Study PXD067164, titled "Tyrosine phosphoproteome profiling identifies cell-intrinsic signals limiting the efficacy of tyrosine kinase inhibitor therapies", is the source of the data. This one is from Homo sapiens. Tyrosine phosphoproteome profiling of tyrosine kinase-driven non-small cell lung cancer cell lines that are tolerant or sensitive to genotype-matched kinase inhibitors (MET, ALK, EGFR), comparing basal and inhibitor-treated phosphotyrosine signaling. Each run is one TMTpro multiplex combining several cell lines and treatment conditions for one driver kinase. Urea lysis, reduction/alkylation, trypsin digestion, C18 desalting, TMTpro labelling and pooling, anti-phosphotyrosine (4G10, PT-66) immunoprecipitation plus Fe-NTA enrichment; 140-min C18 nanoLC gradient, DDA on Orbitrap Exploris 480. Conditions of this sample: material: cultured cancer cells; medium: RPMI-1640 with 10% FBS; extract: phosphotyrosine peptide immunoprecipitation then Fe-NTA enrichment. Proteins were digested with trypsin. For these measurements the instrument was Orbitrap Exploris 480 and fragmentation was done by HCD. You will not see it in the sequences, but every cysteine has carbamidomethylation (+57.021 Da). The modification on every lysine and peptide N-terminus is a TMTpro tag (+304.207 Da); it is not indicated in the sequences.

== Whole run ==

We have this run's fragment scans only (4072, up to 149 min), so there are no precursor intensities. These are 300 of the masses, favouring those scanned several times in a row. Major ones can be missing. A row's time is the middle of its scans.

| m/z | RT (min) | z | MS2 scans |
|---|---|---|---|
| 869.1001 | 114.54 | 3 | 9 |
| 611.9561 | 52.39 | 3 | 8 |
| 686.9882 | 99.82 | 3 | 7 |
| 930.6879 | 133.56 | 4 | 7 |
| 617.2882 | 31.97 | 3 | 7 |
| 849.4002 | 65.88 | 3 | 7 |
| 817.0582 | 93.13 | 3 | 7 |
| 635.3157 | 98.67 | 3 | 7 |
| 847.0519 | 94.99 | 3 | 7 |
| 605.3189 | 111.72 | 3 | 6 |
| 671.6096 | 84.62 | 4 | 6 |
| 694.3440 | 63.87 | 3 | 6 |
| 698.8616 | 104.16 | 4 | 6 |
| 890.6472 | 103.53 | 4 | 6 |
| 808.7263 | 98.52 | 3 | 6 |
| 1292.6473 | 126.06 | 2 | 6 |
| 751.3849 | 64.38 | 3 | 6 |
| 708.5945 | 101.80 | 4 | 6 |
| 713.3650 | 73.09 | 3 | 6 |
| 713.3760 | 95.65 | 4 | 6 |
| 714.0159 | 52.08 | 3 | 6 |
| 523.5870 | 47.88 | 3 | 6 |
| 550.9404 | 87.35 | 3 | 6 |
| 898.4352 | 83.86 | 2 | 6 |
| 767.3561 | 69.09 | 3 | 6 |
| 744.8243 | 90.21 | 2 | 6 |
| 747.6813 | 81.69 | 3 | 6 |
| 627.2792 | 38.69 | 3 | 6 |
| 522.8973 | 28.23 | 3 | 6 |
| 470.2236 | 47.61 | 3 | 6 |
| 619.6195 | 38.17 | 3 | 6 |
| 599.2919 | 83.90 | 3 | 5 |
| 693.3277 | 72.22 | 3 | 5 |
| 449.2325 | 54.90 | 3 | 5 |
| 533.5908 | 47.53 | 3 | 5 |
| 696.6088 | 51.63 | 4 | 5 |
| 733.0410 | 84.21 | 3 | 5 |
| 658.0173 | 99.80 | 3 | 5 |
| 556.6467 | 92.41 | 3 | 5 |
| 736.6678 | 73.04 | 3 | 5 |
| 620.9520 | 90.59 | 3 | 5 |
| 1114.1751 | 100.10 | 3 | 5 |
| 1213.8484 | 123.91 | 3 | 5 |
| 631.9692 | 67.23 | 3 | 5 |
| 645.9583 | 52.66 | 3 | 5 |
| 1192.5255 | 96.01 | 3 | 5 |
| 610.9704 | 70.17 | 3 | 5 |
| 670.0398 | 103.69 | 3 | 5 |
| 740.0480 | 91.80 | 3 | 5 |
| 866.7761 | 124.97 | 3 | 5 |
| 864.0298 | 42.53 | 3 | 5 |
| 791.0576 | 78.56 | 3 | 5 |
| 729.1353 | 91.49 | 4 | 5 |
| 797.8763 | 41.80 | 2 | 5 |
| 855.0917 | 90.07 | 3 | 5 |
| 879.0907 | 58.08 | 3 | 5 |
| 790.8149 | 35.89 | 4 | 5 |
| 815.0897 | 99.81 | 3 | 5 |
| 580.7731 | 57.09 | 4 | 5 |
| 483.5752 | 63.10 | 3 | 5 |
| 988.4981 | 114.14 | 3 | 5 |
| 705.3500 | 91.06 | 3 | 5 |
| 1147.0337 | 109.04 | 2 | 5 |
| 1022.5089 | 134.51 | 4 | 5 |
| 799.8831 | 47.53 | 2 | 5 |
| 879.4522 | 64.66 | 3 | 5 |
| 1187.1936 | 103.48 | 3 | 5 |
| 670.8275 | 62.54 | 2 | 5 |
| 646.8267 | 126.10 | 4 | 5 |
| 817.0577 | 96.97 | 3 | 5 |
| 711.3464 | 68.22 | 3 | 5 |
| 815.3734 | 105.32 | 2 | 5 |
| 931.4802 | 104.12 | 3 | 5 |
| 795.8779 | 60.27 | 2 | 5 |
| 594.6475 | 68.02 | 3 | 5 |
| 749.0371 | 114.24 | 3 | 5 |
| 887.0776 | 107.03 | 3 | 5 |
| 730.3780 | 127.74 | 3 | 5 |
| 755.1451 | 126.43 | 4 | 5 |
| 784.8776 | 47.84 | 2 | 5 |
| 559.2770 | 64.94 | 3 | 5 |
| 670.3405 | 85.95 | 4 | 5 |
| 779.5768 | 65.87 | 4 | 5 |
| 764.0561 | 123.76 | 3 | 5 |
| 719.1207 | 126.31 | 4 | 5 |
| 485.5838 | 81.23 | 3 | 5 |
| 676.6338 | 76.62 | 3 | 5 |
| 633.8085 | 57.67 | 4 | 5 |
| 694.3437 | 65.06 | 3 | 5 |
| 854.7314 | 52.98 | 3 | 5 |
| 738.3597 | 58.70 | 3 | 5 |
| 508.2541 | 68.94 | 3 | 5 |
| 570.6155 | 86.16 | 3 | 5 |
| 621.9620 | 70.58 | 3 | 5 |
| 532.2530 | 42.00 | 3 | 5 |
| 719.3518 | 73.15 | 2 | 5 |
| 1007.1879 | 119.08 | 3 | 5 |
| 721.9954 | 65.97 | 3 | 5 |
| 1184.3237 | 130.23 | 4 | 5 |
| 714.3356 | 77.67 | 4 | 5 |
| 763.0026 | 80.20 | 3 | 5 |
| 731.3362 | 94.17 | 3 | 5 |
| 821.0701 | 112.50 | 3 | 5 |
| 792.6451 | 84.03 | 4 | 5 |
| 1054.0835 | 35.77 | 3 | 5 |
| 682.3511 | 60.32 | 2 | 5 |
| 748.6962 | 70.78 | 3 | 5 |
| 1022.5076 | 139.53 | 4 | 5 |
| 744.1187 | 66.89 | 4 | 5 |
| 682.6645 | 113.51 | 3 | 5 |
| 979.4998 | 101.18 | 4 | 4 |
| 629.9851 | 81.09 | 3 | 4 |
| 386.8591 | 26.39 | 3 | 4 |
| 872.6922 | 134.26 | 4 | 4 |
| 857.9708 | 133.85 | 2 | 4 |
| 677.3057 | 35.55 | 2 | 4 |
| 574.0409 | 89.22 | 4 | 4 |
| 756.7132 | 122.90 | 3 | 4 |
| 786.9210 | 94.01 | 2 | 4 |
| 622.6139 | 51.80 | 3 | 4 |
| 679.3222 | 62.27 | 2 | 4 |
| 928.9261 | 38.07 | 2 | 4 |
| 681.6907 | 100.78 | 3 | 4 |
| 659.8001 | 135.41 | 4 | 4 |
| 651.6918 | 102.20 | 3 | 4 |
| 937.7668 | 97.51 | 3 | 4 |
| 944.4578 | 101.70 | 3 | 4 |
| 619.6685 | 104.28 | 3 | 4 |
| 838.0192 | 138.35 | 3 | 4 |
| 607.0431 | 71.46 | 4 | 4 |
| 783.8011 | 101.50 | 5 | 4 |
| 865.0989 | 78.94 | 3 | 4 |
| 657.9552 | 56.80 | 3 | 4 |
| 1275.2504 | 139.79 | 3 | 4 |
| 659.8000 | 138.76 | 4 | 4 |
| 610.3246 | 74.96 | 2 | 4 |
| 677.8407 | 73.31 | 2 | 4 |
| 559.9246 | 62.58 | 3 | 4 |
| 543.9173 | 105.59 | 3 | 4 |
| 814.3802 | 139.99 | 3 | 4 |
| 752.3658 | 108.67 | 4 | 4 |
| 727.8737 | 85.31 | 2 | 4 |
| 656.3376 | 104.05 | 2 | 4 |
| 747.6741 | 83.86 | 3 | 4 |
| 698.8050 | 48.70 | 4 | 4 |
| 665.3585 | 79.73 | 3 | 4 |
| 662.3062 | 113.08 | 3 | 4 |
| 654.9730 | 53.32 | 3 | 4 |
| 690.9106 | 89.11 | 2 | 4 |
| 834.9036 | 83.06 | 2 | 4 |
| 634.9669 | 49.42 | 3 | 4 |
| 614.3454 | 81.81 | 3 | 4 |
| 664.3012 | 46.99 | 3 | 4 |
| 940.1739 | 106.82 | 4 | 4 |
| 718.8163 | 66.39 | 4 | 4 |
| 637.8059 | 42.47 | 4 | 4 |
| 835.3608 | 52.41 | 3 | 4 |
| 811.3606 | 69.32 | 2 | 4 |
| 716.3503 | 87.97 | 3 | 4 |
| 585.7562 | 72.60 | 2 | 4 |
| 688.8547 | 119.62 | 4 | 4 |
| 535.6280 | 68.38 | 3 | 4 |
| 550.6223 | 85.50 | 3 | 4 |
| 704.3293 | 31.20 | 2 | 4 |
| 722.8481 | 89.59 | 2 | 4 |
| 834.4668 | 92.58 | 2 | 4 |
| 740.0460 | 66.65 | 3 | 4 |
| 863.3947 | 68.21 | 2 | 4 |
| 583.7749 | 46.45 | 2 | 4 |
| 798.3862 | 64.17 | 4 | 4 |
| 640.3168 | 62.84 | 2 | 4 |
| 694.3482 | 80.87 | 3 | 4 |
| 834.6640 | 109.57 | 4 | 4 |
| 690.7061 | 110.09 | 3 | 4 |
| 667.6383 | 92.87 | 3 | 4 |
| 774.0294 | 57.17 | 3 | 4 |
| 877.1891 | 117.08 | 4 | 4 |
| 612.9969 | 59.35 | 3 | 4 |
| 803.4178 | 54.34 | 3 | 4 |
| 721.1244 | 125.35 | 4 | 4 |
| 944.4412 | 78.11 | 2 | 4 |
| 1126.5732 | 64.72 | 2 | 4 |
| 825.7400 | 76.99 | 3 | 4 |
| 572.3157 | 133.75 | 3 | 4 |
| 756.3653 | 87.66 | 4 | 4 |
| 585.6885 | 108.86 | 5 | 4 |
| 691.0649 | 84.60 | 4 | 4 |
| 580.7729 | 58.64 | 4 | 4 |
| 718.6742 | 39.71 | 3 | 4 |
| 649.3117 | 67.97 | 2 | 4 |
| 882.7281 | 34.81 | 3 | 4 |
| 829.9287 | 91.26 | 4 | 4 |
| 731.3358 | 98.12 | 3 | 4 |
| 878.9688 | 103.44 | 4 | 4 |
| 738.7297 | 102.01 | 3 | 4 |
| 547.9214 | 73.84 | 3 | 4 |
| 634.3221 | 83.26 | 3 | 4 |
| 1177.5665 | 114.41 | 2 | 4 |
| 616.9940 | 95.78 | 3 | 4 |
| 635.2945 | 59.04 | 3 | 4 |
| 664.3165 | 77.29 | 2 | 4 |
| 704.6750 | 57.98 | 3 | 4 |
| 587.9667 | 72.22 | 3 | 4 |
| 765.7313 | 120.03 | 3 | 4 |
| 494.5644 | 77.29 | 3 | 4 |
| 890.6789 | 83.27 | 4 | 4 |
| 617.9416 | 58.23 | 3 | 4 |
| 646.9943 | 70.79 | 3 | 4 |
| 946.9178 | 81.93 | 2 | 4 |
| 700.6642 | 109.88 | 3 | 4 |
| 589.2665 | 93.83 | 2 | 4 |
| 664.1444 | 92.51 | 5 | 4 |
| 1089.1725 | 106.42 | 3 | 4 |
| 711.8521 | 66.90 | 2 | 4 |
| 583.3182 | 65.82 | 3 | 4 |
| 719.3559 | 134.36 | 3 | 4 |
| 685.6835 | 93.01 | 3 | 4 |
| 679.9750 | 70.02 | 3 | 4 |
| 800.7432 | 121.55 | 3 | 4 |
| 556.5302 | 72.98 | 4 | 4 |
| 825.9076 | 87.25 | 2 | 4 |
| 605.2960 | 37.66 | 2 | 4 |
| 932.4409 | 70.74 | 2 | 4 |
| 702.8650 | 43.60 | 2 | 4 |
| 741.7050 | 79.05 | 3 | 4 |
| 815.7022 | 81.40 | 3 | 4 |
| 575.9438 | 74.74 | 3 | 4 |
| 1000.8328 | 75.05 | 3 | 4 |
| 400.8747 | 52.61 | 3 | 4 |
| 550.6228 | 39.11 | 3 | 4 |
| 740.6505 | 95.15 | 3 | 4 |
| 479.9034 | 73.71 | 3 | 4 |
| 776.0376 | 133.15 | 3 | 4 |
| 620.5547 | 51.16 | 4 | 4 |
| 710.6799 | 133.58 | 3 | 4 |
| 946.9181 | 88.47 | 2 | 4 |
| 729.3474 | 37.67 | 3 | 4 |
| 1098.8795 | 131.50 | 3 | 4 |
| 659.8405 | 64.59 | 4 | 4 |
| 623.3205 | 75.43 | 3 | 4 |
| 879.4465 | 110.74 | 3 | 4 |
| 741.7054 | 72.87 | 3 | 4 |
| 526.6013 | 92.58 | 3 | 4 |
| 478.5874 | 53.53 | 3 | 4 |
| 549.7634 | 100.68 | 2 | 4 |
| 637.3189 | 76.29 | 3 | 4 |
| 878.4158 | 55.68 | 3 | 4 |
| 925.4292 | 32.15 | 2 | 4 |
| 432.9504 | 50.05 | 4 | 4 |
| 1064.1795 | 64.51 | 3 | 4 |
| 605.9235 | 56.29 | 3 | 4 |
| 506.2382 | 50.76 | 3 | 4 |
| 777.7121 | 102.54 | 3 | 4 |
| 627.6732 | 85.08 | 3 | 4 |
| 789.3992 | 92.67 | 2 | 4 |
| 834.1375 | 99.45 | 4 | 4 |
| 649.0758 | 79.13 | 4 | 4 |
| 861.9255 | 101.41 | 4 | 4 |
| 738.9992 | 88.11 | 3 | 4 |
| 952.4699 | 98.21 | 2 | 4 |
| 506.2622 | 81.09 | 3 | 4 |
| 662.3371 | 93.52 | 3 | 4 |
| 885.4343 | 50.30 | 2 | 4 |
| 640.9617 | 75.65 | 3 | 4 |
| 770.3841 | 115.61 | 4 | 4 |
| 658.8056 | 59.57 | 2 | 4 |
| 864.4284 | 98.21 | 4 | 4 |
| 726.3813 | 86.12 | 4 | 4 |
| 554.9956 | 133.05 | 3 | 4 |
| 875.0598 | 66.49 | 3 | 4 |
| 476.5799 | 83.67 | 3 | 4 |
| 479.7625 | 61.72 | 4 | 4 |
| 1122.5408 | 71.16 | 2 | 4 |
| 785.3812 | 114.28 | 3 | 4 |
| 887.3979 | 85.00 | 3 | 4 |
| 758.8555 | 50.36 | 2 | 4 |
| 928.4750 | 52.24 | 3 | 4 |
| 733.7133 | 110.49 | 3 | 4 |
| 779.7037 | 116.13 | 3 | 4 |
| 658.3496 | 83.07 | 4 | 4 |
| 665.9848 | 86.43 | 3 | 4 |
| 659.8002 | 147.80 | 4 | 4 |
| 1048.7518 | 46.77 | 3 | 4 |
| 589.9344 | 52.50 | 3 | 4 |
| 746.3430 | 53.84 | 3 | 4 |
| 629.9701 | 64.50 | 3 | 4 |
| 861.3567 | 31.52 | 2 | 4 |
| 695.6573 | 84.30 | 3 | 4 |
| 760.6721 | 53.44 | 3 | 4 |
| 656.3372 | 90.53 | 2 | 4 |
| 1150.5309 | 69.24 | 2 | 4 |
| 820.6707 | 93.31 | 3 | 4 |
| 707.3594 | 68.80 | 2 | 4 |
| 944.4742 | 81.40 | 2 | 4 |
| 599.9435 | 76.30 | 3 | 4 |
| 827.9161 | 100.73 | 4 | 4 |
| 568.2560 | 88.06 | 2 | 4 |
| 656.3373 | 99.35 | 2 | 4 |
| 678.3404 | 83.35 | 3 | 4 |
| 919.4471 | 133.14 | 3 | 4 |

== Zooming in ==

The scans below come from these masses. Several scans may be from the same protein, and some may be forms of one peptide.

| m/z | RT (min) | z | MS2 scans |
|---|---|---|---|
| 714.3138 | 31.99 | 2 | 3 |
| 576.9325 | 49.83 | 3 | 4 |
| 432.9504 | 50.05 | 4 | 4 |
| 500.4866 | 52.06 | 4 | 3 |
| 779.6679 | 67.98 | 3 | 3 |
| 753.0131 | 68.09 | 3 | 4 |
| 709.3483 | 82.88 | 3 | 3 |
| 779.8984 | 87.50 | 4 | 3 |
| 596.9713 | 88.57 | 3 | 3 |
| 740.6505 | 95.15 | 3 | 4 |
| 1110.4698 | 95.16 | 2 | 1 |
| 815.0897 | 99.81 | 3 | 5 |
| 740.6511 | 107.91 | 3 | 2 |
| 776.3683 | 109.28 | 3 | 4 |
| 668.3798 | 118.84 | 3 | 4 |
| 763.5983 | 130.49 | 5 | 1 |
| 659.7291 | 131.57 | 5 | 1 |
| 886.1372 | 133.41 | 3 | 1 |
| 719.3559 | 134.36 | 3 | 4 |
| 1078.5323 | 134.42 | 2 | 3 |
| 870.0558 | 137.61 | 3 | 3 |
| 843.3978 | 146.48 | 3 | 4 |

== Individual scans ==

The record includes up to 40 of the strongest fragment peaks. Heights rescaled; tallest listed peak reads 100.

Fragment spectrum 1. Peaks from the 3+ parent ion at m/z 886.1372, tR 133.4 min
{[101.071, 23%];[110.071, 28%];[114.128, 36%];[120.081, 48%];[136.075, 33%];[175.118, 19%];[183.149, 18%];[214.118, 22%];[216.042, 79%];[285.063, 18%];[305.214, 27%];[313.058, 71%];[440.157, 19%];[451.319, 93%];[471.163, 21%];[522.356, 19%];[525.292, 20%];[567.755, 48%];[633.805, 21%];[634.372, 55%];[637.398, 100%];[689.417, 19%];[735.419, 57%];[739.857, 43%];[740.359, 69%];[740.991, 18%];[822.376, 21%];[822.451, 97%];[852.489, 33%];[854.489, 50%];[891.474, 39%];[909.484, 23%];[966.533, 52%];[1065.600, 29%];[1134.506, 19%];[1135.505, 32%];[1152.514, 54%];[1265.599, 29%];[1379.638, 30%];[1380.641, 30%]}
Peptide call: SLETSSY(+79.97)LNVLVNSQWK
Reliability: 99%
Competing matches: nothing close
Identified fragments: 637.398 [y2+], 822.451 [b5+], 451.319 [y1+], 216.042 [Imm-Y(ph)], 735.419 [b4+], 634.372 [b3+], 1152.514 [b7+], 966.533 [y5+], 891.474 [b6-H2O+], 136.075 [Imm-Y], 852.489 [y4+], 1380.641 [b9+ M+1], 1379.638 [b9+], 1065.600 [y6+], 1265.599 [b8+], 305.214 [tag ion], 909.484 [b6+], 101.071 [Imm-Q], 214.118 [internal NV], 471.163 [internal Y(+79.97)LN], 1134.506 [b7-H2O+]

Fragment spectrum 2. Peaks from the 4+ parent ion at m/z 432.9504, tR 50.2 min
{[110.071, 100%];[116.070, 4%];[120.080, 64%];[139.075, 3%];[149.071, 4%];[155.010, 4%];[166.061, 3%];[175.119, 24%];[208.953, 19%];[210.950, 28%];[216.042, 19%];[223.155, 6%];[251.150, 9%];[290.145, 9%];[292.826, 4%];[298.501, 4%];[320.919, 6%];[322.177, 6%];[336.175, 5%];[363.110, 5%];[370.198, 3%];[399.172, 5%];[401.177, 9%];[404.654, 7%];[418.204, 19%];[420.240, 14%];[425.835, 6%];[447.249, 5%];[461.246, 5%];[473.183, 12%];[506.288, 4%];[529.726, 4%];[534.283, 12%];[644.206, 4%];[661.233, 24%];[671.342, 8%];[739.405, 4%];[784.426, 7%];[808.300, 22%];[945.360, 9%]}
Peptide call: DNHLHFY(+79.97)QDR
Reliability: 99%
Competing matches: nothing close
Identified fragments: 110.071 [Imm-H], 120.080 [Imm-F], 175.119 [y1+], 661.233 [y4+], 808.300 [y5+], 418.204 [y3+], 216.042 [Imm-Y(ph)], 420.240 [b1+], 534.283 [b2+], 473.183 [y6++], 251.150 [internal HL], 290.145 [y2+], 401.177 [y3-NH3+], 945.360 [y6+], 671.342 [b3+], 784.426 [b4+], 404.654 [y5++], 223.155 [internal HL-CO], 461.246 [b5++], 336.175 [b3++], 399.172 [y8+++], 644.206 [y4-NH3+], 529.726 [y7++], 506.288 [a2+]

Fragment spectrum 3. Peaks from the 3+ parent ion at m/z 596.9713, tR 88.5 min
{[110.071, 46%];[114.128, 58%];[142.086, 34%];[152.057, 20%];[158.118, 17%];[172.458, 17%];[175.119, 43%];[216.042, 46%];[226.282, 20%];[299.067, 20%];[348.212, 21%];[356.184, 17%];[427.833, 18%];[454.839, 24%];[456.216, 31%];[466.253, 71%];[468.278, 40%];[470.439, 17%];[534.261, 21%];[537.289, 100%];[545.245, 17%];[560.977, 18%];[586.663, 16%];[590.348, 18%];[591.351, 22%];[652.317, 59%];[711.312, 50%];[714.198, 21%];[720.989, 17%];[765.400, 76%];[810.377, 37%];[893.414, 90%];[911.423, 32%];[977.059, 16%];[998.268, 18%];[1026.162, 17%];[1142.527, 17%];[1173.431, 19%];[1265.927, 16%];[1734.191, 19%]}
Peptide call: YY(+79.97)VTIIDAPGHR
Reliability: 99%
Competing matches: nothing close
Identified fragments: 537.289 [y5+], 893.414 [b4-H2O+], 765.400 [y7+], 466.253 [y4+], 652.317 [y6+], 711.312 [b2+], 216.042 [Imm-Y(ph)], 110.071 [Imm-H], 175.119 [y1+], 468.278 [b1+], 810.377 [b3+], 911.423 [b4+]

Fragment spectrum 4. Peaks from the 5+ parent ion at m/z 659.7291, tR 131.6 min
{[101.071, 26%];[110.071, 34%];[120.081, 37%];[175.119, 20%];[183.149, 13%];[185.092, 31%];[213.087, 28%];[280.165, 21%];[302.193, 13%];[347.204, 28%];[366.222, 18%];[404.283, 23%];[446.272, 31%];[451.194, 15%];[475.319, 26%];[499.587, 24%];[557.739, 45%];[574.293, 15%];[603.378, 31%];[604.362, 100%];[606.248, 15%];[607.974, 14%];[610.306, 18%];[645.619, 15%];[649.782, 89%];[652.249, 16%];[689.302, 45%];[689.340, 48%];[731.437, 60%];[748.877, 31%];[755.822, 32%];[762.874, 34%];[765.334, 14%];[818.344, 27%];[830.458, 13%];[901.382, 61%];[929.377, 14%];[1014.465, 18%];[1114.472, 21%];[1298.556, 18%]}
Peptide call: VAQQPLSLVGCEVVPDPSPDHLY(+79.97)SFR
Reliability: 90%
Competing matches: nothing close
Identified fragments: 649.782 [y10++], 731.437 [b4+], 557.739 [y8++], 120.081 [Imm-F], 110.071 [Imm-H], 755.822 [y12++], 603.378 [b3+], 475.319 [b2+], 101.071 [Imm-Q], 404.283 [b1+], 1114.472 [y8+], 175.119 [y1+], 1298.556 [y10+], 652.249 [y4+], 765.334 [y5+]

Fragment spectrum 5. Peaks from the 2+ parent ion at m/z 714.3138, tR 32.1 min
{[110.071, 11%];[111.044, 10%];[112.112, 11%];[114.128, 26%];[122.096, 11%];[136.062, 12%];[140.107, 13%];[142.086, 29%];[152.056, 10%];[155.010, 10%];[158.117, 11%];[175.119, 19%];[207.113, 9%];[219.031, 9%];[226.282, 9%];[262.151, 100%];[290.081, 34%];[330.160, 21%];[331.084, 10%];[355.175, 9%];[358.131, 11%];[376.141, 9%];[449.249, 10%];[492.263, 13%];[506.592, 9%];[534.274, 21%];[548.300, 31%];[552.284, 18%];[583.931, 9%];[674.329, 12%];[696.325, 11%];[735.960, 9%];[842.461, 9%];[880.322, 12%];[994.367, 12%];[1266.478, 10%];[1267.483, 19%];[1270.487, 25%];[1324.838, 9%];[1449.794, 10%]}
Peptide call: ENPY(+79.97)YDSR
Reliability: 55%
Competing matches: ENPYY(+79.97)DSR (40%)
Too few site-determining ions to place the modification firmly.
Identified fragments, assuming the first: 262.151 [y2+], 548.300 [b2+], 175.119 [y1+], 994.367 [y7+], 880.322 [y6+]

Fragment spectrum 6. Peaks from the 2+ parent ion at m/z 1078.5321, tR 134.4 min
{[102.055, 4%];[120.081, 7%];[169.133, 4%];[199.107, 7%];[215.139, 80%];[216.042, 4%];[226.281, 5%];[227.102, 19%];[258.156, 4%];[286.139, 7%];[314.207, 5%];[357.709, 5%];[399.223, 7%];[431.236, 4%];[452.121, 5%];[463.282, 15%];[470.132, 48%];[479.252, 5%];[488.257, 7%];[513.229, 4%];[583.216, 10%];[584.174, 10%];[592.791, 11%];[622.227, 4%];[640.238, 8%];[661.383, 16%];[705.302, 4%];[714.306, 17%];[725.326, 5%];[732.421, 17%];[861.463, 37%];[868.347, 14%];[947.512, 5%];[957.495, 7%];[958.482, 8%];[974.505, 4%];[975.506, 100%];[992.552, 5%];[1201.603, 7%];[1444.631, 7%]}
Peptide call: GTPTAENPEY(+79.97)LGLDVPV
Reliability: 99%
Competing matches: nothing close
Identified fragments: 975.506 [b7+], 215.139 [y2+], 470.132 [internal PEY(+79.97)], 861.463 [b6+], 227.102 [internal PE], 732.421 [b5+], 661.383 [b4+], 463.282 [b2+], 583.216 [internal PEY(+79.97)L], 584.174 [internal NPEY(+79.97)], 640.238 [internal PEY(+79.97)LG], 958.482 [b7-NH3+], 399.223 [internal LGLD], 957.495 [b7-H2O+], 1201.603 [b9+], 286.139 [internal GLD], 199.107 [internal TP], 1444.631 [b10+], 452.121 [internal PEY(+79.97)-H2O], 947.512 [a7+], 314.207 [y3+], 216.042 [Imm-Y(ph)], 102.055 [Imm-E], 513.229 [internal PTAEN]

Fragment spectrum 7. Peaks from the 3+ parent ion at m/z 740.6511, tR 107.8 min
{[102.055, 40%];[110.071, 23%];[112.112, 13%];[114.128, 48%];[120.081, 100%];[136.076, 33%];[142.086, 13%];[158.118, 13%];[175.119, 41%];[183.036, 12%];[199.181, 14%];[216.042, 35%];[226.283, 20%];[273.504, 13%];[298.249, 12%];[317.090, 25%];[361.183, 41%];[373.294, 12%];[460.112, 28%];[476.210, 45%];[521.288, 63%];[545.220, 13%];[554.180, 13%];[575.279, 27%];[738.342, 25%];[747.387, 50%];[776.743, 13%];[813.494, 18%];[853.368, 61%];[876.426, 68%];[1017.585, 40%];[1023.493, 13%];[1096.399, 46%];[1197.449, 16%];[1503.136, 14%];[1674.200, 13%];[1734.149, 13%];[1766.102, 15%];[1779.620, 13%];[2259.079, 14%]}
Peptide call: TDPEEFTY(+79.97)DYVDADR
Reliability: 99%
Competing matches: nothing close
Identified fragments: 120.081 [Imm-F], 876.426 [b5+], 521.288 [b2+], 853.368 [y7+], 747.387 [b4+], 1096.399 [y8+], 476.210 [y4+], 175.119 [y1+], 361.183 [y3+], 102.055 [Imm-E], 216.042 [Imm-Y(ph)], 136.076 [Imm-Y], 460.112 [internal TY(+79.97)D], 575.279 [y5+], 738.342 [y6+], 1197.449 [y9+], 1023.493 [b6+]

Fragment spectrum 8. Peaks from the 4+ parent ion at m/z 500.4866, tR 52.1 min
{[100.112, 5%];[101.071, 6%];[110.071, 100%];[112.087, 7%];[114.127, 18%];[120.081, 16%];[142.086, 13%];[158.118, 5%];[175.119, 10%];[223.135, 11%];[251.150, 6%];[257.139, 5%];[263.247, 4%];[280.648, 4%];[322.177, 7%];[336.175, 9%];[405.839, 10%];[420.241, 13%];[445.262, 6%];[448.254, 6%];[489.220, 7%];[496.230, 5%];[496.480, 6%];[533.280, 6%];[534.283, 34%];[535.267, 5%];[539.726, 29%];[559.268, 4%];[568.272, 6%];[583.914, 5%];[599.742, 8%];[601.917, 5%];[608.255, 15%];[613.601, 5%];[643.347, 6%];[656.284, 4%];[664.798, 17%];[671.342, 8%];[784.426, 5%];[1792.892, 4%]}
Against scan 2, the neutral mass is about 270.14 Da heavier. The peaks in common include that scan's b1+, b2+, b3+, b3++, b4+ and y1+. Shifted by that mass, divided by the ion's charge: scan 2's y5++ to 539.726 (y7++ here), y6++ to 608.255 (y8++ here), y7++ to 664.798 (y9++ here), y8+++ to 489.220 (y10+++ here).
Peptide call: DNHLHFY(+79.97)QDRNR
Reliability: 99%
Competing matches: nothing close
Identified fragments: 110.071 [Imm-H], 534.283 [b2+], 539.726 [y7++], 664.798 [y9++], 120.081 [Imm-F], 608.255 [y8++], 420.241 [b1+], 223.135 [y3++], 175.119 [y1+], 405.839 [y8+++], 336.175 [b3++], 599.742 [y8-NH3++], 671.342 [b3+], 489.220 [y10+++], 112.087 [Imm-R-NH3], 445.262 [y3+], 496.480 [parent-NH3++++ M+1], 251.150 [internal HL], 101.071 [Imm-Q], 643.347 [a3+], 496.230 [parent-NH3++++], 784.426 [b4+], 280.648 [y4++]

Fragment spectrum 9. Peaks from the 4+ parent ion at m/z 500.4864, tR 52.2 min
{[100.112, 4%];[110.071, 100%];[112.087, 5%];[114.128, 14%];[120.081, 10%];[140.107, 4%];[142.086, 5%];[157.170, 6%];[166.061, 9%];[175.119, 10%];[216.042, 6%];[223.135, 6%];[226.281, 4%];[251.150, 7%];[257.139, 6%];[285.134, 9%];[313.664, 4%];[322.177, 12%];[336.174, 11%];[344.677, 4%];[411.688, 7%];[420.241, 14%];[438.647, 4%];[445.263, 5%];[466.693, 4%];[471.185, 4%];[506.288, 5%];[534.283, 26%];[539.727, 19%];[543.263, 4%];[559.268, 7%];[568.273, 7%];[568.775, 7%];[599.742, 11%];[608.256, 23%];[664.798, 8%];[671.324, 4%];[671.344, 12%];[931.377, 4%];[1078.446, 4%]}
Same precursor as scan 8 and at about the same time. Shared peaks include scan 8's b3+, b3++, y1+, y3+, y3++, y7++, y8++ and y9++.
Peptide call: DNHLHFY(+79.97)QDRNR
Reliability: 99%
Competing matches: nothing close
Identified fragments: 110.071 [Imm-H], 534.283 [b2+], 608.256 [y8++], 539.727 [y7++], 420.241 [b1+], 671.344 [b3+], 336.174 [b3++], 599.742 [y8-NH3++], 175.119 [y1+], 120.081 [Imm-F], 285.134 [internal HF], 664.798 [y9++], 251.150 [internal HL], 216.042 [Imm-Y(ph)], 257.139 [internal HF-CO], 223.135 [y3++], 506.288 [a2+], 112.087 [Imm-R-NH3], 445.263 [y3+], 543.263 [y4-NH3+], 931.377 [y6+], 1078.446 [y7+], 671.324 [y5-NH3+], 344.677 [y5++]

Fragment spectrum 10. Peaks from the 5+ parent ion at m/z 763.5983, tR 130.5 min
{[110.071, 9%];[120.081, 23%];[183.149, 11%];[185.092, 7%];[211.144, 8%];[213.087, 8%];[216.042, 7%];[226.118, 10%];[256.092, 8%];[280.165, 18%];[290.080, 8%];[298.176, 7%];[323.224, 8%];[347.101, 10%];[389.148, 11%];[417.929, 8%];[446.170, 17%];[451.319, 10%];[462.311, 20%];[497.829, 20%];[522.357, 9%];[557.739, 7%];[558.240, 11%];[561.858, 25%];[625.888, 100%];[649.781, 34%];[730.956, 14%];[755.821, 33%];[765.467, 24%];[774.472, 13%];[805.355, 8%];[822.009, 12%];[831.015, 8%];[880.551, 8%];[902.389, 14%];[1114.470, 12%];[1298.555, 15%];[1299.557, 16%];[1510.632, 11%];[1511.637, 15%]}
Relative to scan 4, this peptide measures about 519.35 Da heavier. Recurring here: scan 4's y8+, y8++, y10+, y10++ and y12++.
Peptide call: SKVAQQPLSLVGCEVVPDPSPDHLY(+79.97)SFR
Reliability: 90%
Competing matches: nothing close
Identified fragments: 625.888 [b6++], 649.781 [y10++], 755.821 [y12++], 561.858 [b5++], 765.467 [b9-H2O++], 120.081 [Imm-F], 462.311 [b3++], 497.829 [b4++], 280.165 [internal PLS-H2O], 446.170 [internal VGCE], 1299.557 [y10+ M+1], 1511.637 [y12+ M+1], 1298.555 [y10+], 902.389 [y6+], 730.956 [b8++], 774.472 [b9++], 1114.470 [y8+], 822.009 [b10-H2O++], 1510.632 [y12+], 389.148 [internal CEV], 183.149 [internal PL-CO], 347.101 [internal GCE], 226.118 [internal QP], 110.071 [Imm-H], 805.355 [y13++], 211.144 [internal PL], 880.551 [b11++], 831.015 [b10++], 290.080 [internal CE], 213.087 [internal PD], 185.092 [internal PS], 216.042 [Imm-Y(ph)], 298.176 [internal PLS], 557.739 [y8++]

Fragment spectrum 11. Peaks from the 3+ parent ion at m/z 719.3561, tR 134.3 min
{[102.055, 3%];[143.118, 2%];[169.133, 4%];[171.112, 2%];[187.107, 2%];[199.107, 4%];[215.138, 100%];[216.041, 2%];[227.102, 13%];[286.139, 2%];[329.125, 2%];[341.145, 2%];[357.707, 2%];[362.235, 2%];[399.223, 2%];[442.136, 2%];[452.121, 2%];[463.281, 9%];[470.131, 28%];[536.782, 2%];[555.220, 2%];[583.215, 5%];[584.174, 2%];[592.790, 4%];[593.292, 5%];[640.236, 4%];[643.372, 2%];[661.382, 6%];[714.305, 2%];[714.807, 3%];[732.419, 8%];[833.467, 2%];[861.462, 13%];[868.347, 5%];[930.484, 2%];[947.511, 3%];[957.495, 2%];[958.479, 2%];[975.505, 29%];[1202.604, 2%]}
The same neutral mass as scan 6, in a different charge state and at about the same time. Shared peaks include that scan's b2+, b4+, b5+, b6+, b7+ and y2+.
Peptide call: GTPTAENPEY(+79.97)LGLDVPV
Reliability: 90%
Competing matches: nothing close
Identified fragments: 215.138 [y2+], 975.505 [b7+], 470.131 [internal PEY(+79.97)], 861.462 [b6+], 227.102 [internal PE], 463.281 [b2+], 732.419 [b5+], 661.382 [b4+], 583.215 [internal PEY(+79.97)L], 640.236 [internal PEY(+79.97)LG], 199.107 [internal TP], 102.055 [Imm-E], 947.511 [a7+], 584.174 [internal NPEY(+79.97)], 216.041 [Imm-Y(ph)], 399.223 [internal LGLD], 452.121 [internal PEY(+79.97)-H2O], 286.139 [internal GLD], 958.479 [b7-NH3+], 833.467 [a6+], 171.112 [internal LG], 643.372 [b4-H2O+], 362.235 [b1+], 143.118 [internal LG-CO], 341.145 [internal ENP], 957.495 [b7-H2O+]

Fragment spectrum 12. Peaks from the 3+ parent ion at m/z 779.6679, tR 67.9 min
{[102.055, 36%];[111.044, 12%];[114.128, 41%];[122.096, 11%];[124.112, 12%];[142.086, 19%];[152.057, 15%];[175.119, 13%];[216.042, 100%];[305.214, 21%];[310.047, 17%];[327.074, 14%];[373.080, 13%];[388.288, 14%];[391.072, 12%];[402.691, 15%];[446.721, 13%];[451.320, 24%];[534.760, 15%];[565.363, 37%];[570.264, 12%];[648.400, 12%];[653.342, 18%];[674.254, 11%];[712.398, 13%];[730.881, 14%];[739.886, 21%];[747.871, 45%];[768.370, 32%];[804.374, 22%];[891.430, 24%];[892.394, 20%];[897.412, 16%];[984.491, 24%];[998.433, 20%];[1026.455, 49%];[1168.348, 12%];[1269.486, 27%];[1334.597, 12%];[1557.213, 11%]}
Peptide call: SSSSDEEY(+79.97)IY(+79.97)M(+15.99)NK
Reliability: 99%
Competing matches: nothing close
Identified fragments: 216.042 [Imm-Y(ph)], 1026.455 [b7+], 565.363 [y2+], 102.055 [Imm-E], 768.370 [b5+], 1269.486 [b8+], 451.320 [y1+], 891.430 [y4-CH4SO+], 305.214 [tag ion], 653.342 [b4+], 897.412 [b6+], 534.760 [y5++], 712.398 [y3+], 648.400 [y3-CH4SO+]

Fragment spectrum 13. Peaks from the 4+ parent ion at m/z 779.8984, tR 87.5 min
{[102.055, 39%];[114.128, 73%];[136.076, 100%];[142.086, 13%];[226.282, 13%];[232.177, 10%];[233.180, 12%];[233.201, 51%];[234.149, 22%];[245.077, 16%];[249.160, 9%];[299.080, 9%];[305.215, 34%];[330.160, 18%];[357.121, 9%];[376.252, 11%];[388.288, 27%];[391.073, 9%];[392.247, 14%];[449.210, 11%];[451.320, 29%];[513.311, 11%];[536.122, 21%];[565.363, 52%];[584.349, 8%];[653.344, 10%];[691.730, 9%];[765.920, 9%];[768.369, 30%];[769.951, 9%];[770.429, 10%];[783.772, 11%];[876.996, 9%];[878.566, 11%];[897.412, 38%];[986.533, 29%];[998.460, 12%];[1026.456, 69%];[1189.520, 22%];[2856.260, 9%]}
Against scan 12, this peptide measures about 779.58 Da heavier. The peaks in common include scan 12's b4+, b5+, b6+, b7+, y1+ and y2+.
Peptide call: SSSSDEEYIY(+79.97)M(+15.99)NKVTINK
Reliability: 98%
Competing matches: nothing close
Identified fragments: 136.076 [Imm-Y], 1026.456 [b7+], 565.363 [y2+], 102.055 [Imm-E], 897.412 [b6+], 305.215 [tag ion], 768.369 [b5+], 451.320 [y1+], 1189.520 [b8+], 245.077 [internal DE], 392.247 [b1+], 998.460 [a7+], 878.566 [y5+], 653.344 [b4+], 391.073 [internal Y(+79.97)M(+15.99)], 357.121 [internal IY(+79.97)]

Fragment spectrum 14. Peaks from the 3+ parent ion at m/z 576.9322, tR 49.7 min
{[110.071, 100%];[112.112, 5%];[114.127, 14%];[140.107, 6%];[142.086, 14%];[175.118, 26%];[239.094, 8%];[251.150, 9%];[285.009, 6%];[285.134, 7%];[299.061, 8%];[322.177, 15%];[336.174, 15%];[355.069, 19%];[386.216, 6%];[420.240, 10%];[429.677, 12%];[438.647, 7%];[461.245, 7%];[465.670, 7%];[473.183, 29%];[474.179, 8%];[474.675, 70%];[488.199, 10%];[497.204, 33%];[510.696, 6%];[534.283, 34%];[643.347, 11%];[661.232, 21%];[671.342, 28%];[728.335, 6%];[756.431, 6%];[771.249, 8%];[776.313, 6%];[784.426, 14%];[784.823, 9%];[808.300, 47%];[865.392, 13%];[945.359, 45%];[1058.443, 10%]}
Same neutral mass as scan 2, at another charge. The peaks in common include that scan's b3++, b4+, b5++, y1+, y4+, y5+, y6+ and y6++.
Peptide call: DNHLHFY(+79.97)QDR
Reliability: 99%
Competing matches: nothing close
Identified fragments: 110.071 [Imm-H], 808.300 [y5+], 945.359 [y6+], 534.283 [b2+], 473.183 [y6++], 671.342 [b3+], 175.118 [y1+], 661.232 [y4+], 336.174 [b3++], 784.426 [b4+], 643.347 [a3+], 1058.443 [y7+], 420.240 [b1+], 251.150 [internal HL], 461.245 [b5++], 285.134 [internal HF], 756.431 [a4+]

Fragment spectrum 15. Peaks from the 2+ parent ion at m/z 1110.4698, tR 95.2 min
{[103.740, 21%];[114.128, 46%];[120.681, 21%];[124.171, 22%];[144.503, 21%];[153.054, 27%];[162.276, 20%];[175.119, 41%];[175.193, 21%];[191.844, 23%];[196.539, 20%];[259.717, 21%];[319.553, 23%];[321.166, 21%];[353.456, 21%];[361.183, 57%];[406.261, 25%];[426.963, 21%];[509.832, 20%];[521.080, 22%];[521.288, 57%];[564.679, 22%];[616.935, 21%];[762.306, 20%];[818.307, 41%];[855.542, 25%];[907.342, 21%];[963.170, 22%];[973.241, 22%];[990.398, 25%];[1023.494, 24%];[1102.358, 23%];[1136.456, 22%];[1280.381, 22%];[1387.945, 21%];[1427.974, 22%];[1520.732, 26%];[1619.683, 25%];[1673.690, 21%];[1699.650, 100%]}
The same neutral mass as scan 7, at another charge, but 13 min earlier. A modification may sit on another residue here, which would move the fragments between the two sites. Shared peaks include that scan's b2+, b6+, y1+ and y3+.
Peptide call: TDPEEFTYDY(+79.97)VDADR
Reliability: 90%
Competing matches: nothing close
Identified fragments: 1699.650 [y13+], 521.288 [b2+], 361.183 [y3+], 175.119 [y1+], 818.307 [y6+], 406.261 [b1+], 1023.494 [b6+]

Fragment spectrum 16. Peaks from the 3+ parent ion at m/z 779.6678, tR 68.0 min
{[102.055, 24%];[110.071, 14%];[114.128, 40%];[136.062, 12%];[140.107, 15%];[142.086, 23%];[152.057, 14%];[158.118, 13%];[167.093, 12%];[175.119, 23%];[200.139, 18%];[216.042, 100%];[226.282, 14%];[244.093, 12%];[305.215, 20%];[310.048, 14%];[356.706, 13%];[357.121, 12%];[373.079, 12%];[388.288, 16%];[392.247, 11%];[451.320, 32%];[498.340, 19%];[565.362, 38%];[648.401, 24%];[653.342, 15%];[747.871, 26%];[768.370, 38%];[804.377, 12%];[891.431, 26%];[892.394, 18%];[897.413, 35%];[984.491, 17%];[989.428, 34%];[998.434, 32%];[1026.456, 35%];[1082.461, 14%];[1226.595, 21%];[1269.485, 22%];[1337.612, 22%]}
Same precursor as scan 12 and at about the same time. Shared peaks include scan 12's b4+, b5+, b6+, b7+, b8+, y1+ and y2+.
Peptide call: SSSSDEEY(+79.97)IY(+79.97)M(+15.99)NK
Reliability: 99%
Competing matches: nothing close
Identified fragments: 216.042 [Imm-Y(ph)], 565.362 [y2+], 768.370 [b5+], 1026.456 [b7+], 897.413 [b6+], 451.320 [y1+], 891.431 [y4-CH4SO+], 102.055 [Imm-E], 648.401 [y3-CH4SO+], 1269.485 [b8+], 305.215 [tag ion], 653.342 [b4+], 356.706 [y3++], 392.247 [b1+]

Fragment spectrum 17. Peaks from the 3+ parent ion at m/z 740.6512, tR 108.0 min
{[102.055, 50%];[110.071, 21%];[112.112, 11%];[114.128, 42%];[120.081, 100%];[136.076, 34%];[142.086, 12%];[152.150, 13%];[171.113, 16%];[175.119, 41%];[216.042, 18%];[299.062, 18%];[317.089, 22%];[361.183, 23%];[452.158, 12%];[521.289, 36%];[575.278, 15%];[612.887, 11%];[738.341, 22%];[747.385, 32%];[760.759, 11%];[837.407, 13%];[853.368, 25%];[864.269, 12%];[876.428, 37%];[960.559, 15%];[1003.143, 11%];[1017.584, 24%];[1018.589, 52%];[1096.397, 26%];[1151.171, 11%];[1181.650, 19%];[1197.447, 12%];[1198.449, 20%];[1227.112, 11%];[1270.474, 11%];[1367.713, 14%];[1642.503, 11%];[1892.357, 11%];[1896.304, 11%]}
The same precursor as scan 7 and at about the same time. Shared peaks include that scan's b5+, y1+, y3+, y5+, y6+, y7+, y8+ and y9+.
Peptide call: TDPEEFTY(+79.97)DYVDADR
Reliability: 99%
Competing matches: nothing close
Identified fragments: 120.081 [Imm-F], 102.055 [Imm-E], 175.119 [y1+], 876.428 [b5+], 521.289 [b2+], 136.076 [Imm-Y], 747.385 [b4+], 1096.397 [y8+], 853.368 [y7+], 361.183 [y3+], 738.341 [y6+], 216.042 [Imm-Y(ph)], 575.278 [y5+], 1197.447 [y9+]

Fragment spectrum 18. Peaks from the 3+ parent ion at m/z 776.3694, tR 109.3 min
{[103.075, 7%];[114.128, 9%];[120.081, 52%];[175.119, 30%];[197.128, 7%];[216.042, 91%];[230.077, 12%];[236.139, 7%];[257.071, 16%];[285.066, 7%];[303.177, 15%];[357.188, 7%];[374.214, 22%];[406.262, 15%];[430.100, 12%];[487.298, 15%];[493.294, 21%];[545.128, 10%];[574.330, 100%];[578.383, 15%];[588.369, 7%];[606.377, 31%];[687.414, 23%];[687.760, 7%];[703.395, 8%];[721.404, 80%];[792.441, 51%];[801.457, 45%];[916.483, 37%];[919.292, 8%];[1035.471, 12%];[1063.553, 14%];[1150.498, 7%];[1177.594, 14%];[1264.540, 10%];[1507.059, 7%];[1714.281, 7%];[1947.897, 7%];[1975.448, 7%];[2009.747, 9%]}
Peptide call: TSIDAY(+79.97)DNFDNISLAQR
Reliability: 99%
Competing matches: nothing close
Identified fragments: 574.330 [y5+], 216.042 [Imm-Y(ph)], 721.404 [b4+], 120.081 [Imm-F], 792.441 [b5+], 801.457 [y7+], 916.483 [y8+], 606.377 [b3+], 175.119 [y1+], 687.414 [y6+], 374.214 [y3+], 493.294 [b2+], 303.177 [y2+], 578.383 [a3+], 406.262 [b1+], 487.298 [y4+], 1063.553 [y9+], 1177.594 [y10+], 230.077 [internal DN], 1035.471 [b6+], 430.100 [internal DAY(+79.97)], 1264.540 [b8+], 545.128 [internal DAY(+79.97)D], 703.395 [b4-H2O+], 357.188 [y3-NH3+], 588.369 [b3-H2O+], 1150.498 [b7+]

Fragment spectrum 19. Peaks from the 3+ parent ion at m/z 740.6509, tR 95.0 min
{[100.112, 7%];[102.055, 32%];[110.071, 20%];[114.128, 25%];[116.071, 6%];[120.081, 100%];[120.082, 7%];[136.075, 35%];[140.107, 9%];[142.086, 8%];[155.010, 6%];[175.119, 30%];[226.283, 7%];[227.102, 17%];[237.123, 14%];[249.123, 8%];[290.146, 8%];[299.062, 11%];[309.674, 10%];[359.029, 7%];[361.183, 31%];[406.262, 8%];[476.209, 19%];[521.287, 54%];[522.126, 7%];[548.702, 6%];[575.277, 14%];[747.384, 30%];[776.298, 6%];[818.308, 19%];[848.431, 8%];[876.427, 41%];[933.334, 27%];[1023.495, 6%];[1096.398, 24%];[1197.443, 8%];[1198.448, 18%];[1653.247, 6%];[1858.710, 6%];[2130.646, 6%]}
Same precursor as scan 7, but 13 min earlier. A modification may sit on another residue here, which would move the fragments between the two sites. Shared peaks include scan 7's b5+, b6+, y1+, y3+, y4+, y5+, y8+ and y9+.
Peptide call: TDPEEFTYDY(+79.97)VDADR
Reliability: 99%
Competing matches: nothing close
Identified fragments: 120.081 [Imm-F], 521.287 [b2+], 876.427 [b5+], 136.075 [Imm-Y], 102.055 [Imm-E], 361.183 [y3+], 175.119 [y1+], 747.384 [b4+], 933.334 [y7+], 1096.398 [y8+], 476.209 [y4+], 818.308 [y6+], 227.102 [internal PE], 575.277 [y5+], 290.146 [y2+], 848.431 [a5+], 406.262 [b1+], 1197.443 [y9+], 249.123 [internal FT], 522.126 [internal YDY(+79.97)], 1023.495 [b6+], 548.702 [y8++]

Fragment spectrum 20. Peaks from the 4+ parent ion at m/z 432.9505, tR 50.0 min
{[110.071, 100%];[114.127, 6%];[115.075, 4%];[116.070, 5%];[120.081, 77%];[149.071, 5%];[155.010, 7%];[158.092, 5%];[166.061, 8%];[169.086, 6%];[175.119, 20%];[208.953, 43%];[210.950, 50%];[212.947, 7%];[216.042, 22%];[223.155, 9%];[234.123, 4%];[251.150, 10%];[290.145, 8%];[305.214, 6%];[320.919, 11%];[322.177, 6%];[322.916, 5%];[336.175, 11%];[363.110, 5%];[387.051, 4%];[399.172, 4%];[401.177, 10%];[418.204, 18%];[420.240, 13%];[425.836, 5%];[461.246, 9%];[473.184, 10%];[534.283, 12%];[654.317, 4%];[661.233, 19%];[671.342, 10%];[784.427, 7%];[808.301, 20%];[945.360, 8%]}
Same precursor as scan 2 and at about the same time. Recurring here: that scan's y1+, y2+, y3+, y4+, y5+, y6+, y6++ and y8+++.
Peptide call: DNHLHFY(+79.97)QDR
Reliability: 99%
Competing matches: nothing close
Identified fragments: 110.071 [Imm-H], 120.081 [Imm-F], 216.042 [Imm-Y(ph)], 175.119 [y1+], 808.301 [y5+], 661.233 [y4+], 418.204 [y3+], 420.240 [b1+], 534.283 [b2+], 336.175 [b3++], 473.184 [y6++], 671.342 [b3+], 401.177 [y3-NH3+], 251.150 [internal HL], 223.155 [internal HL-CO], 461.246 [b5++], 945.360 [y6+], 290.145 [y2+], 784.427 [b4+], 305.214 [tag ion], 158.092 [y1-NH3+], 654.317 [b3-NH3+], 399.172 [y8+++]

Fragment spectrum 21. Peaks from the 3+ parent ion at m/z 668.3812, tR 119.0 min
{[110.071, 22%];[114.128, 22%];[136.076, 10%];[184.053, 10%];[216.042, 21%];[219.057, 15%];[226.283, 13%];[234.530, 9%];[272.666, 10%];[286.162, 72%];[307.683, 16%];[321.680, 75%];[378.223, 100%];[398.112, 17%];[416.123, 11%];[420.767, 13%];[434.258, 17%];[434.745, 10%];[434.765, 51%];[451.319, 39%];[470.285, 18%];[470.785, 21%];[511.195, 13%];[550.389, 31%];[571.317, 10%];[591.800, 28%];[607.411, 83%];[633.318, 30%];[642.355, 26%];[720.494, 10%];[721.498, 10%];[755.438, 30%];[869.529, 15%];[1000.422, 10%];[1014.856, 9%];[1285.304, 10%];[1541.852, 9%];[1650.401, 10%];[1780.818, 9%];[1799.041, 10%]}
Peptide call: EHALLAY(+79.97)TLGVK
Reliability: 99%
Competing matches: nothing close
Identified fragments: 378.223 [b4++], 607.411 [y3+], 321.680 [b3++], 286.162 [b2++], 434.765 [b5++], 451.319 [y1+], 550.389 [y2+], 755.438 [b4+], 633.318 [b8-H2O++], 591.800 [b7++], 642.355 [b3+], 110.071 [Imm-H], 470.785 [b6++ M+1], 216.042 [Imm-Y(ph)], 470.285 [b6++], 434.258 [b1+], 398.112 [internal AY(+79.97)T-H2O], 416.123 [internal AY(+79.97)T], 571.317 [b2+], 136.076 [Imm-Y], 720.494 [y4+]

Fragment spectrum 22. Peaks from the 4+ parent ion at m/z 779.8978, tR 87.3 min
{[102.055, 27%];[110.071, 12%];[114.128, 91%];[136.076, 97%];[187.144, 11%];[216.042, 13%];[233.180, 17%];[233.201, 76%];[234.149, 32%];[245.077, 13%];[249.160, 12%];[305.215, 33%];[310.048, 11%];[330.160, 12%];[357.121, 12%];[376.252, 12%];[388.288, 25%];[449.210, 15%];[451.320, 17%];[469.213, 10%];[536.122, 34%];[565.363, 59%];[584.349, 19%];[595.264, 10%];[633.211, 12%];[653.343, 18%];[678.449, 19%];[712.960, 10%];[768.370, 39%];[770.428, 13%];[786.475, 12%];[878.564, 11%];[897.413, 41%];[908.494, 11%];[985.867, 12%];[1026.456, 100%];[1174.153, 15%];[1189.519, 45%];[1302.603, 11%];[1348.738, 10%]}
Same precursor as scan 13 and at about the same time. The peaks in common include that scan's b4+, b5+, b6+, b7+, b8+, y1+, y2+ and y5+.
Peptide call: SSSSDEEYIY(+79.97)M(+15.99)NKVTINK
Reliability: 99%
Competing matches: nothing close
Identified fragments: 1026.456 [b7+], 136.076 [Imm-Y], 565.363 [y2+], 1189.519 [b8+], 897.413 [b6+], 768.370 [b5+], 305.215 [tag ion], 102.055 [Imm-E], 678.449 [y3+], 653.343 [b4+], 451.320 [y1+], 245.077 [internal DE], 216.042 [Imm-Y(ph)], 786.475 [y8++], 357.121 [internal IY(+79.97)], 1302.603 [b9+], 878.564 [y5+], 712.960 [y7++]

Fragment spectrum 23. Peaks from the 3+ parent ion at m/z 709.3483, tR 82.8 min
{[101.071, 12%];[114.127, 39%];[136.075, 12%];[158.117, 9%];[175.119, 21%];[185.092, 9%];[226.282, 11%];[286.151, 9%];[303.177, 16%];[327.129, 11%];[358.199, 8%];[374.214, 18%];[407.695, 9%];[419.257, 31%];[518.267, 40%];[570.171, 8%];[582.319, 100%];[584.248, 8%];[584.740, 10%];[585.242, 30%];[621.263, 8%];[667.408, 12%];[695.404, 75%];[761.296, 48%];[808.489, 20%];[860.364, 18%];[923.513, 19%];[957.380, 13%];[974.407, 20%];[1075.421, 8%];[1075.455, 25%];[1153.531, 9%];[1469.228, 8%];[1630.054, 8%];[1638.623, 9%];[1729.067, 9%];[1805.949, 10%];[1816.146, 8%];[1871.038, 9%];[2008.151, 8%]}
Peptide call: NYILDQTNVY(+79.97)GSAQR
Reliability: 99%
Competing matches: nothing close
Identified fragments: 582.319 [b2+], 695.404 [b3+], 761.296 [y6+], 518.267 [y5+], 419.257 [b1+], 1075.455 [y9+], 175.119 [y1+], 808.489 [b4+], 974.407 [y8+], 923.513 [b5+], 374.214 [y3+], 860.364 [y7+], 303.177 [y2+], 957.380 [y8-NH3+], 101.071 [Imm-Q], 667.408 [a3+], 136.075 [Imm-Y], 286.151 [y2-NH3+]

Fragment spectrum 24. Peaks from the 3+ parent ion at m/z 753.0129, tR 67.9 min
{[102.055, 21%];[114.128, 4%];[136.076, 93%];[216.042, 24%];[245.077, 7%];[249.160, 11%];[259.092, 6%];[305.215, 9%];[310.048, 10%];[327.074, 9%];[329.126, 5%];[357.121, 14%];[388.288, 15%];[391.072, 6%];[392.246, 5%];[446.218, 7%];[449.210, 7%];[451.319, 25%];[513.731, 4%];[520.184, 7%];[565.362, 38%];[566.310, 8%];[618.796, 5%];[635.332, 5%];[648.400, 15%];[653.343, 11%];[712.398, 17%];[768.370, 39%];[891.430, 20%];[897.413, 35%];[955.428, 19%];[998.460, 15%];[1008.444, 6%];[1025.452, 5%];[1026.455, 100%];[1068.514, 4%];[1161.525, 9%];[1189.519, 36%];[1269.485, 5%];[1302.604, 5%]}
Relative to scan 16, the neutral mass is about 79.96 Da lighter. Recurring here: that scan's b1+, b4+, b5+, b6+, b7+, y1+ and y2+. Moved by the same mass: that scan's b8+ to 1189.519.
Peptide call: SSSSDEEYIY(+79.97)M(+15.99)NK
Reliability: 99%
Competing matches: nothing close
Identified fragments: 1026.455 [b7+], 136.076 [Imm-Y], 768.370 [b5+], 565.362 [y2+], 1189.519 [b8+], 897.413 [b6+], 451.319 [y1+], 216.042 [Imm-Y(ph)], 102.055 [Imm-E], 891.430 [y4-CH4SO+], 955.428 [y4+], 712.398 [y3+], 998.460 [a7+], 648.400 [y3-CH4SO+], 357.121 [internal IY(+79.97)], 653.343 [b4+], 305.215 [tag ion], 1161.525 [a8+], 566.310 [b3+], 520.184 [internal YIY(+79.97)], 245.077 [internal DE], 391.072 [internal Y(+79.97)M(+15.99)], 1008.444 [b7-H2O+], 259.092 [internal EE], 392.246 [b1+], 329.126 [internal IY(+79.97)-CO], 1302.604 [b9+], 635.332 [b4-H2O+], 1068.514 [y5+]

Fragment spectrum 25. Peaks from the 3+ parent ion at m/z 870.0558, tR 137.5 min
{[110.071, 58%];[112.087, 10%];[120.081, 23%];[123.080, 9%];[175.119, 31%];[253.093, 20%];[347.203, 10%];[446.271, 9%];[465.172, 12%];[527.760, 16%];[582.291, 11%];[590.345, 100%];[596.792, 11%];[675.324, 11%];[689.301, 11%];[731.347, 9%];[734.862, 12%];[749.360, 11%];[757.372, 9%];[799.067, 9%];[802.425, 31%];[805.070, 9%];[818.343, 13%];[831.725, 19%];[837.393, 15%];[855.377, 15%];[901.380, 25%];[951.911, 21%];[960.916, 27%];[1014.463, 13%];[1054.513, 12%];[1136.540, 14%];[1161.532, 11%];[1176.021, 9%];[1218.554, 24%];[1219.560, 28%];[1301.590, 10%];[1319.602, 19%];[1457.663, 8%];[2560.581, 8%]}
Peptide call: VADPDHDHTGFLT(+79.97)EY(+79.97)VATR
Reliability: 99%
Competing matches: nothing close
Identified fragments: 590.345 [b3+], 110.071 [Imm-H], 802.425 [b5+], 175.119 [y1+], 1219.560 [y10-H3PO4+ M+1], 960.916 [y16-H3PO4++], 901.380 [y7-H3PO4+], 1218.554 [y10-H3PO4+], 120.081 [Imm-F], 253.093 [internal DH], 1319.602 [y11-H3PO4+], 527.760 [b7++], 837.393 [parent-H3PO4+++], 818.343 [y6+], 1014.463 [y8-H3PO4+], 1054.513 [b7+], 465.172 [internal DPDH], 689.301 [y5+], 1161.532 [y9-H3PO4+], 675.324 [b10++], 112.087 [Imm-R-NH3], 347.203 [y3+], 446.271 [y4+]

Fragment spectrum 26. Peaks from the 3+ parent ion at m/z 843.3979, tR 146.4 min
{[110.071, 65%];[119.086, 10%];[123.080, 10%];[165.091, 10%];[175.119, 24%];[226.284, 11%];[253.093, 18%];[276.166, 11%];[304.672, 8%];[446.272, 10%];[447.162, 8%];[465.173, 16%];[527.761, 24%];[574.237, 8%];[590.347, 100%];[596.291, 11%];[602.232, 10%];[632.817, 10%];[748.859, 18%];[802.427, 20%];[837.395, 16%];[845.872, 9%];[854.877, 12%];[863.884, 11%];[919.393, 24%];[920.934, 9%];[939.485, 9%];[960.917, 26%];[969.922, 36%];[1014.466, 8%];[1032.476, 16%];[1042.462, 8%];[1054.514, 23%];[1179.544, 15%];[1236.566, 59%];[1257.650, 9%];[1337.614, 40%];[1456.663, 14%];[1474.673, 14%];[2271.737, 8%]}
Against scan 25, this peptide measures about 79.97 Da lighter. Recurring here: scan 25's b3+, b5+, b7+, b7++, y1+ and y4+.
Peptide call: VADPDHDHTGFLTEY(+79.97)VATR
Reliability: 99%
Competing matches: nothing close
Identified fragments: 590.347 [b3+], 110.071 [Imm-H], 1236.566 [y10+], 1337.614 [y11+], 969.922 [y16++], 960.917 [y16-H2O++], 527.761 [b7++], 175.119 [y1+], 919.393 [y7+], 1054.514 [b7+], 802.427 [b5+], 253.093 [internal DH], 748.859 [b11++], 837.395 [parent-H2O+++], 465.173 [internal DPDH], 1032.476 [y8+], 1179.544 [y9+], 1456.663 [y12-H2O+], 1474.673 [y12+], 854.877 [y14-H2O++], 276.166 [y2+], 863.884 [y14++], 596.291 [b8++], 602.232 [internal PDHDH], 446.272 [y4+], 939.485 [b6+], 1014.466 [y8-H2O+]

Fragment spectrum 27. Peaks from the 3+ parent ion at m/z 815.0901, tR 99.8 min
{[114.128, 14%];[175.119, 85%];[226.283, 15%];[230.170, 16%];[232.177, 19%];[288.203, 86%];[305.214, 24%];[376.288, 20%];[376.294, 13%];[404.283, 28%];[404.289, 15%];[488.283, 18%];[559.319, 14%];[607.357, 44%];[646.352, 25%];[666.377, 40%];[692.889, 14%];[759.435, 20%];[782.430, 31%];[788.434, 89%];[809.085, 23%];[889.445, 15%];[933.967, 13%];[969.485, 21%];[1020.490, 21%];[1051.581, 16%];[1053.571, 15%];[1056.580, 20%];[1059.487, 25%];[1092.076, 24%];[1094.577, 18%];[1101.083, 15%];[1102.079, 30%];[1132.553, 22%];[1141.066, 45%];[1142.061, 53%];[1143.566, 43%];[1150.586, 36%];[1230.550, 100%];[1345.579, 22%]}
Peptide call: VFDKDGNGY(+79.97)ISAAELR
Reliability: 99%
Competing matches: nothing close
Identified fragments: 1230.550 [y11+], 288.203 [y2+], 175.119 [y1+], 607.357 [b5++], 666.377 [b3+], 782.430 [parent-H3PO4+++], 404.283 [b1+], 646.352 [y6+], 1059.487 [y9+], 305.214 [tag ion], 809.085 [parent-H2O+++], 1345.579 [y12+], 1020.490 [y15++], 969.485 [b12-H2O++], 759.435 [y7+], 376.288 [a1+], 488.283 [y4+], 889.445 [y13++], 559.319 [y5+], 692.889 [b7++], 933.967 [b11-H2O++]

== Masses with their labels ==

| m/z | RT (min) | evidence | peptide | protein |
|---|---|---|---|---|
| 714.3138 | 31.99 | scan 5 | ENPY(+79.97)YDSR (site uncertain) | CLTC |
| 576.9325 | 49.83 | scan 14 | DNHLHFY(+79.97)QDR | AFAP1L2 |
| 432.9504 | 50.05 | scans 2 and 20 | DNHLHFY(+79.97)QDR | AFAP1L2 |
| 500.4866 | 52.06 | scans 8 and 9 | DNHLHFY(+79.97)QDRNR | AFAP1L2 |
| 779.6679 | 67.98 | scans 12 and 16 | SSSSDEEY(+79.97)IY(+79.97)M(+15.99)NK | AFAP1L2 |
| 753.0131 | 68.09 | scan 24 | SSSSDEEYIY(+79.97)M(+15.99)NK | AFAP1L2 |
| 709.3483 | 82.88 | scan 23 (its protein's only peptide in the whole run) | NYILDQTNVY(+79.97)GSAQR | HNRNPUL1 (rests on one peptide) |
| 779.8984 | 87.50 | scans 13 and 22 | SSSSDEEYIY(+79.97)M(+15.99)NKVTINK | AFAP1L2 |
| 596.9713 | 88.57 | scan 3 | YY(+79.97)VTIIDAPGHR | EEF1A1 (or a close relative) |
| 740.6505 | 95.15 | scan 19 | TDPEEFTYDY(+79.97)VDADR | AFAP1L2 |
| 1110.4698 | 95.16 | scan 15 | TDPEEFTYDY(+79.97)VDADR | AFAP1L2 |
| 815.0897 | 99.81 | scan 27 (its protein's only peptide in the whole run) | VFDKDGNGY(+79.97)ISAAELR | CALM1 (rests on one peptide) |
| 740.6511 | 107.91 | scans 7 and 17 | TDPEEFTY(+79.97)DYVDADR | AFAP1L2 |
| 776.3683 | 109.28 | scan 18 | TSIDAY(+79.97)DNFDNISLAQR | CLTC |
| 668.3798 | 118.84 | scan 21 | EHALLAY(+79.97)TLGVK | EEF1A1 (or a close relative) |
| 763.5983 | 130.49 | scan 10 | SKVAQQPLSLVGCEVVPDPSPDHLY(+79.97)SFR | AFAP1L2 |
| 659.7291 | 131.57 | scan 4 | VAQQPLSLVGCEVVPDPSPDHLY(+79.97)SFR | AFAP1L2 |
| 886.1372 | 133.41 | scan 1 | SLETSSY(+79.97)LNVLVNSQWK | AFAP1L2 |
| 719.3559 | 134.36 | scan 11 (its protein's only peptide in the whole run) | GTPTAENPEY(+79.97)LGLDVPV | ERBB2 (rests on one peptide) |
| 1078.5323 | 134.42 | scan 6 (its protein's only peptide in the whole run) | GTPTAENPEY(+79.97)LGLDVPV | ERBB2 (rests on one peptide) |
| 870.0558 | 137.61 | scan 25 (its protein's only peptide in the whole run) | VADPDHDHTGFLT(+79.97)EY(+79.97)VATR | MAPK1 (rests on one peptide) |
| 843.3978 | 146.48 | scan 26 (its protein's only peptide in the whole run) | VADPDHDHTGFLTEY(+79.97)VATR | MAPK1 (rests on one peptide) |

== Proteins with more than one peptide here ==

- Scans 1, 2, 4, 7, 8, 9, 10, 12, 13, 14, 15, 16, 17, 19, 20, 22 and 24: 8 peptides of Actin filament-associated protein 1-like 2 (AFAP1L2, Q8N4X5). These scans cover residues 47-64, 353-369, 377-416 and 450-464 of its 818 residues.
- Scans 3 and 21: 2 peptides of Elongation factor 1-alpha 1 (EEF1A1, P68104). These scans cover residues 85-96 and 135-146 of its 462 residues. Each could also come from a close relative.
- Scans 5 and 18: 2 peptides of Clathrin heavy chain 1 (CLTC, Q00610). These scans cover residues 896-903 and 1482-1498 of its 1675 residues.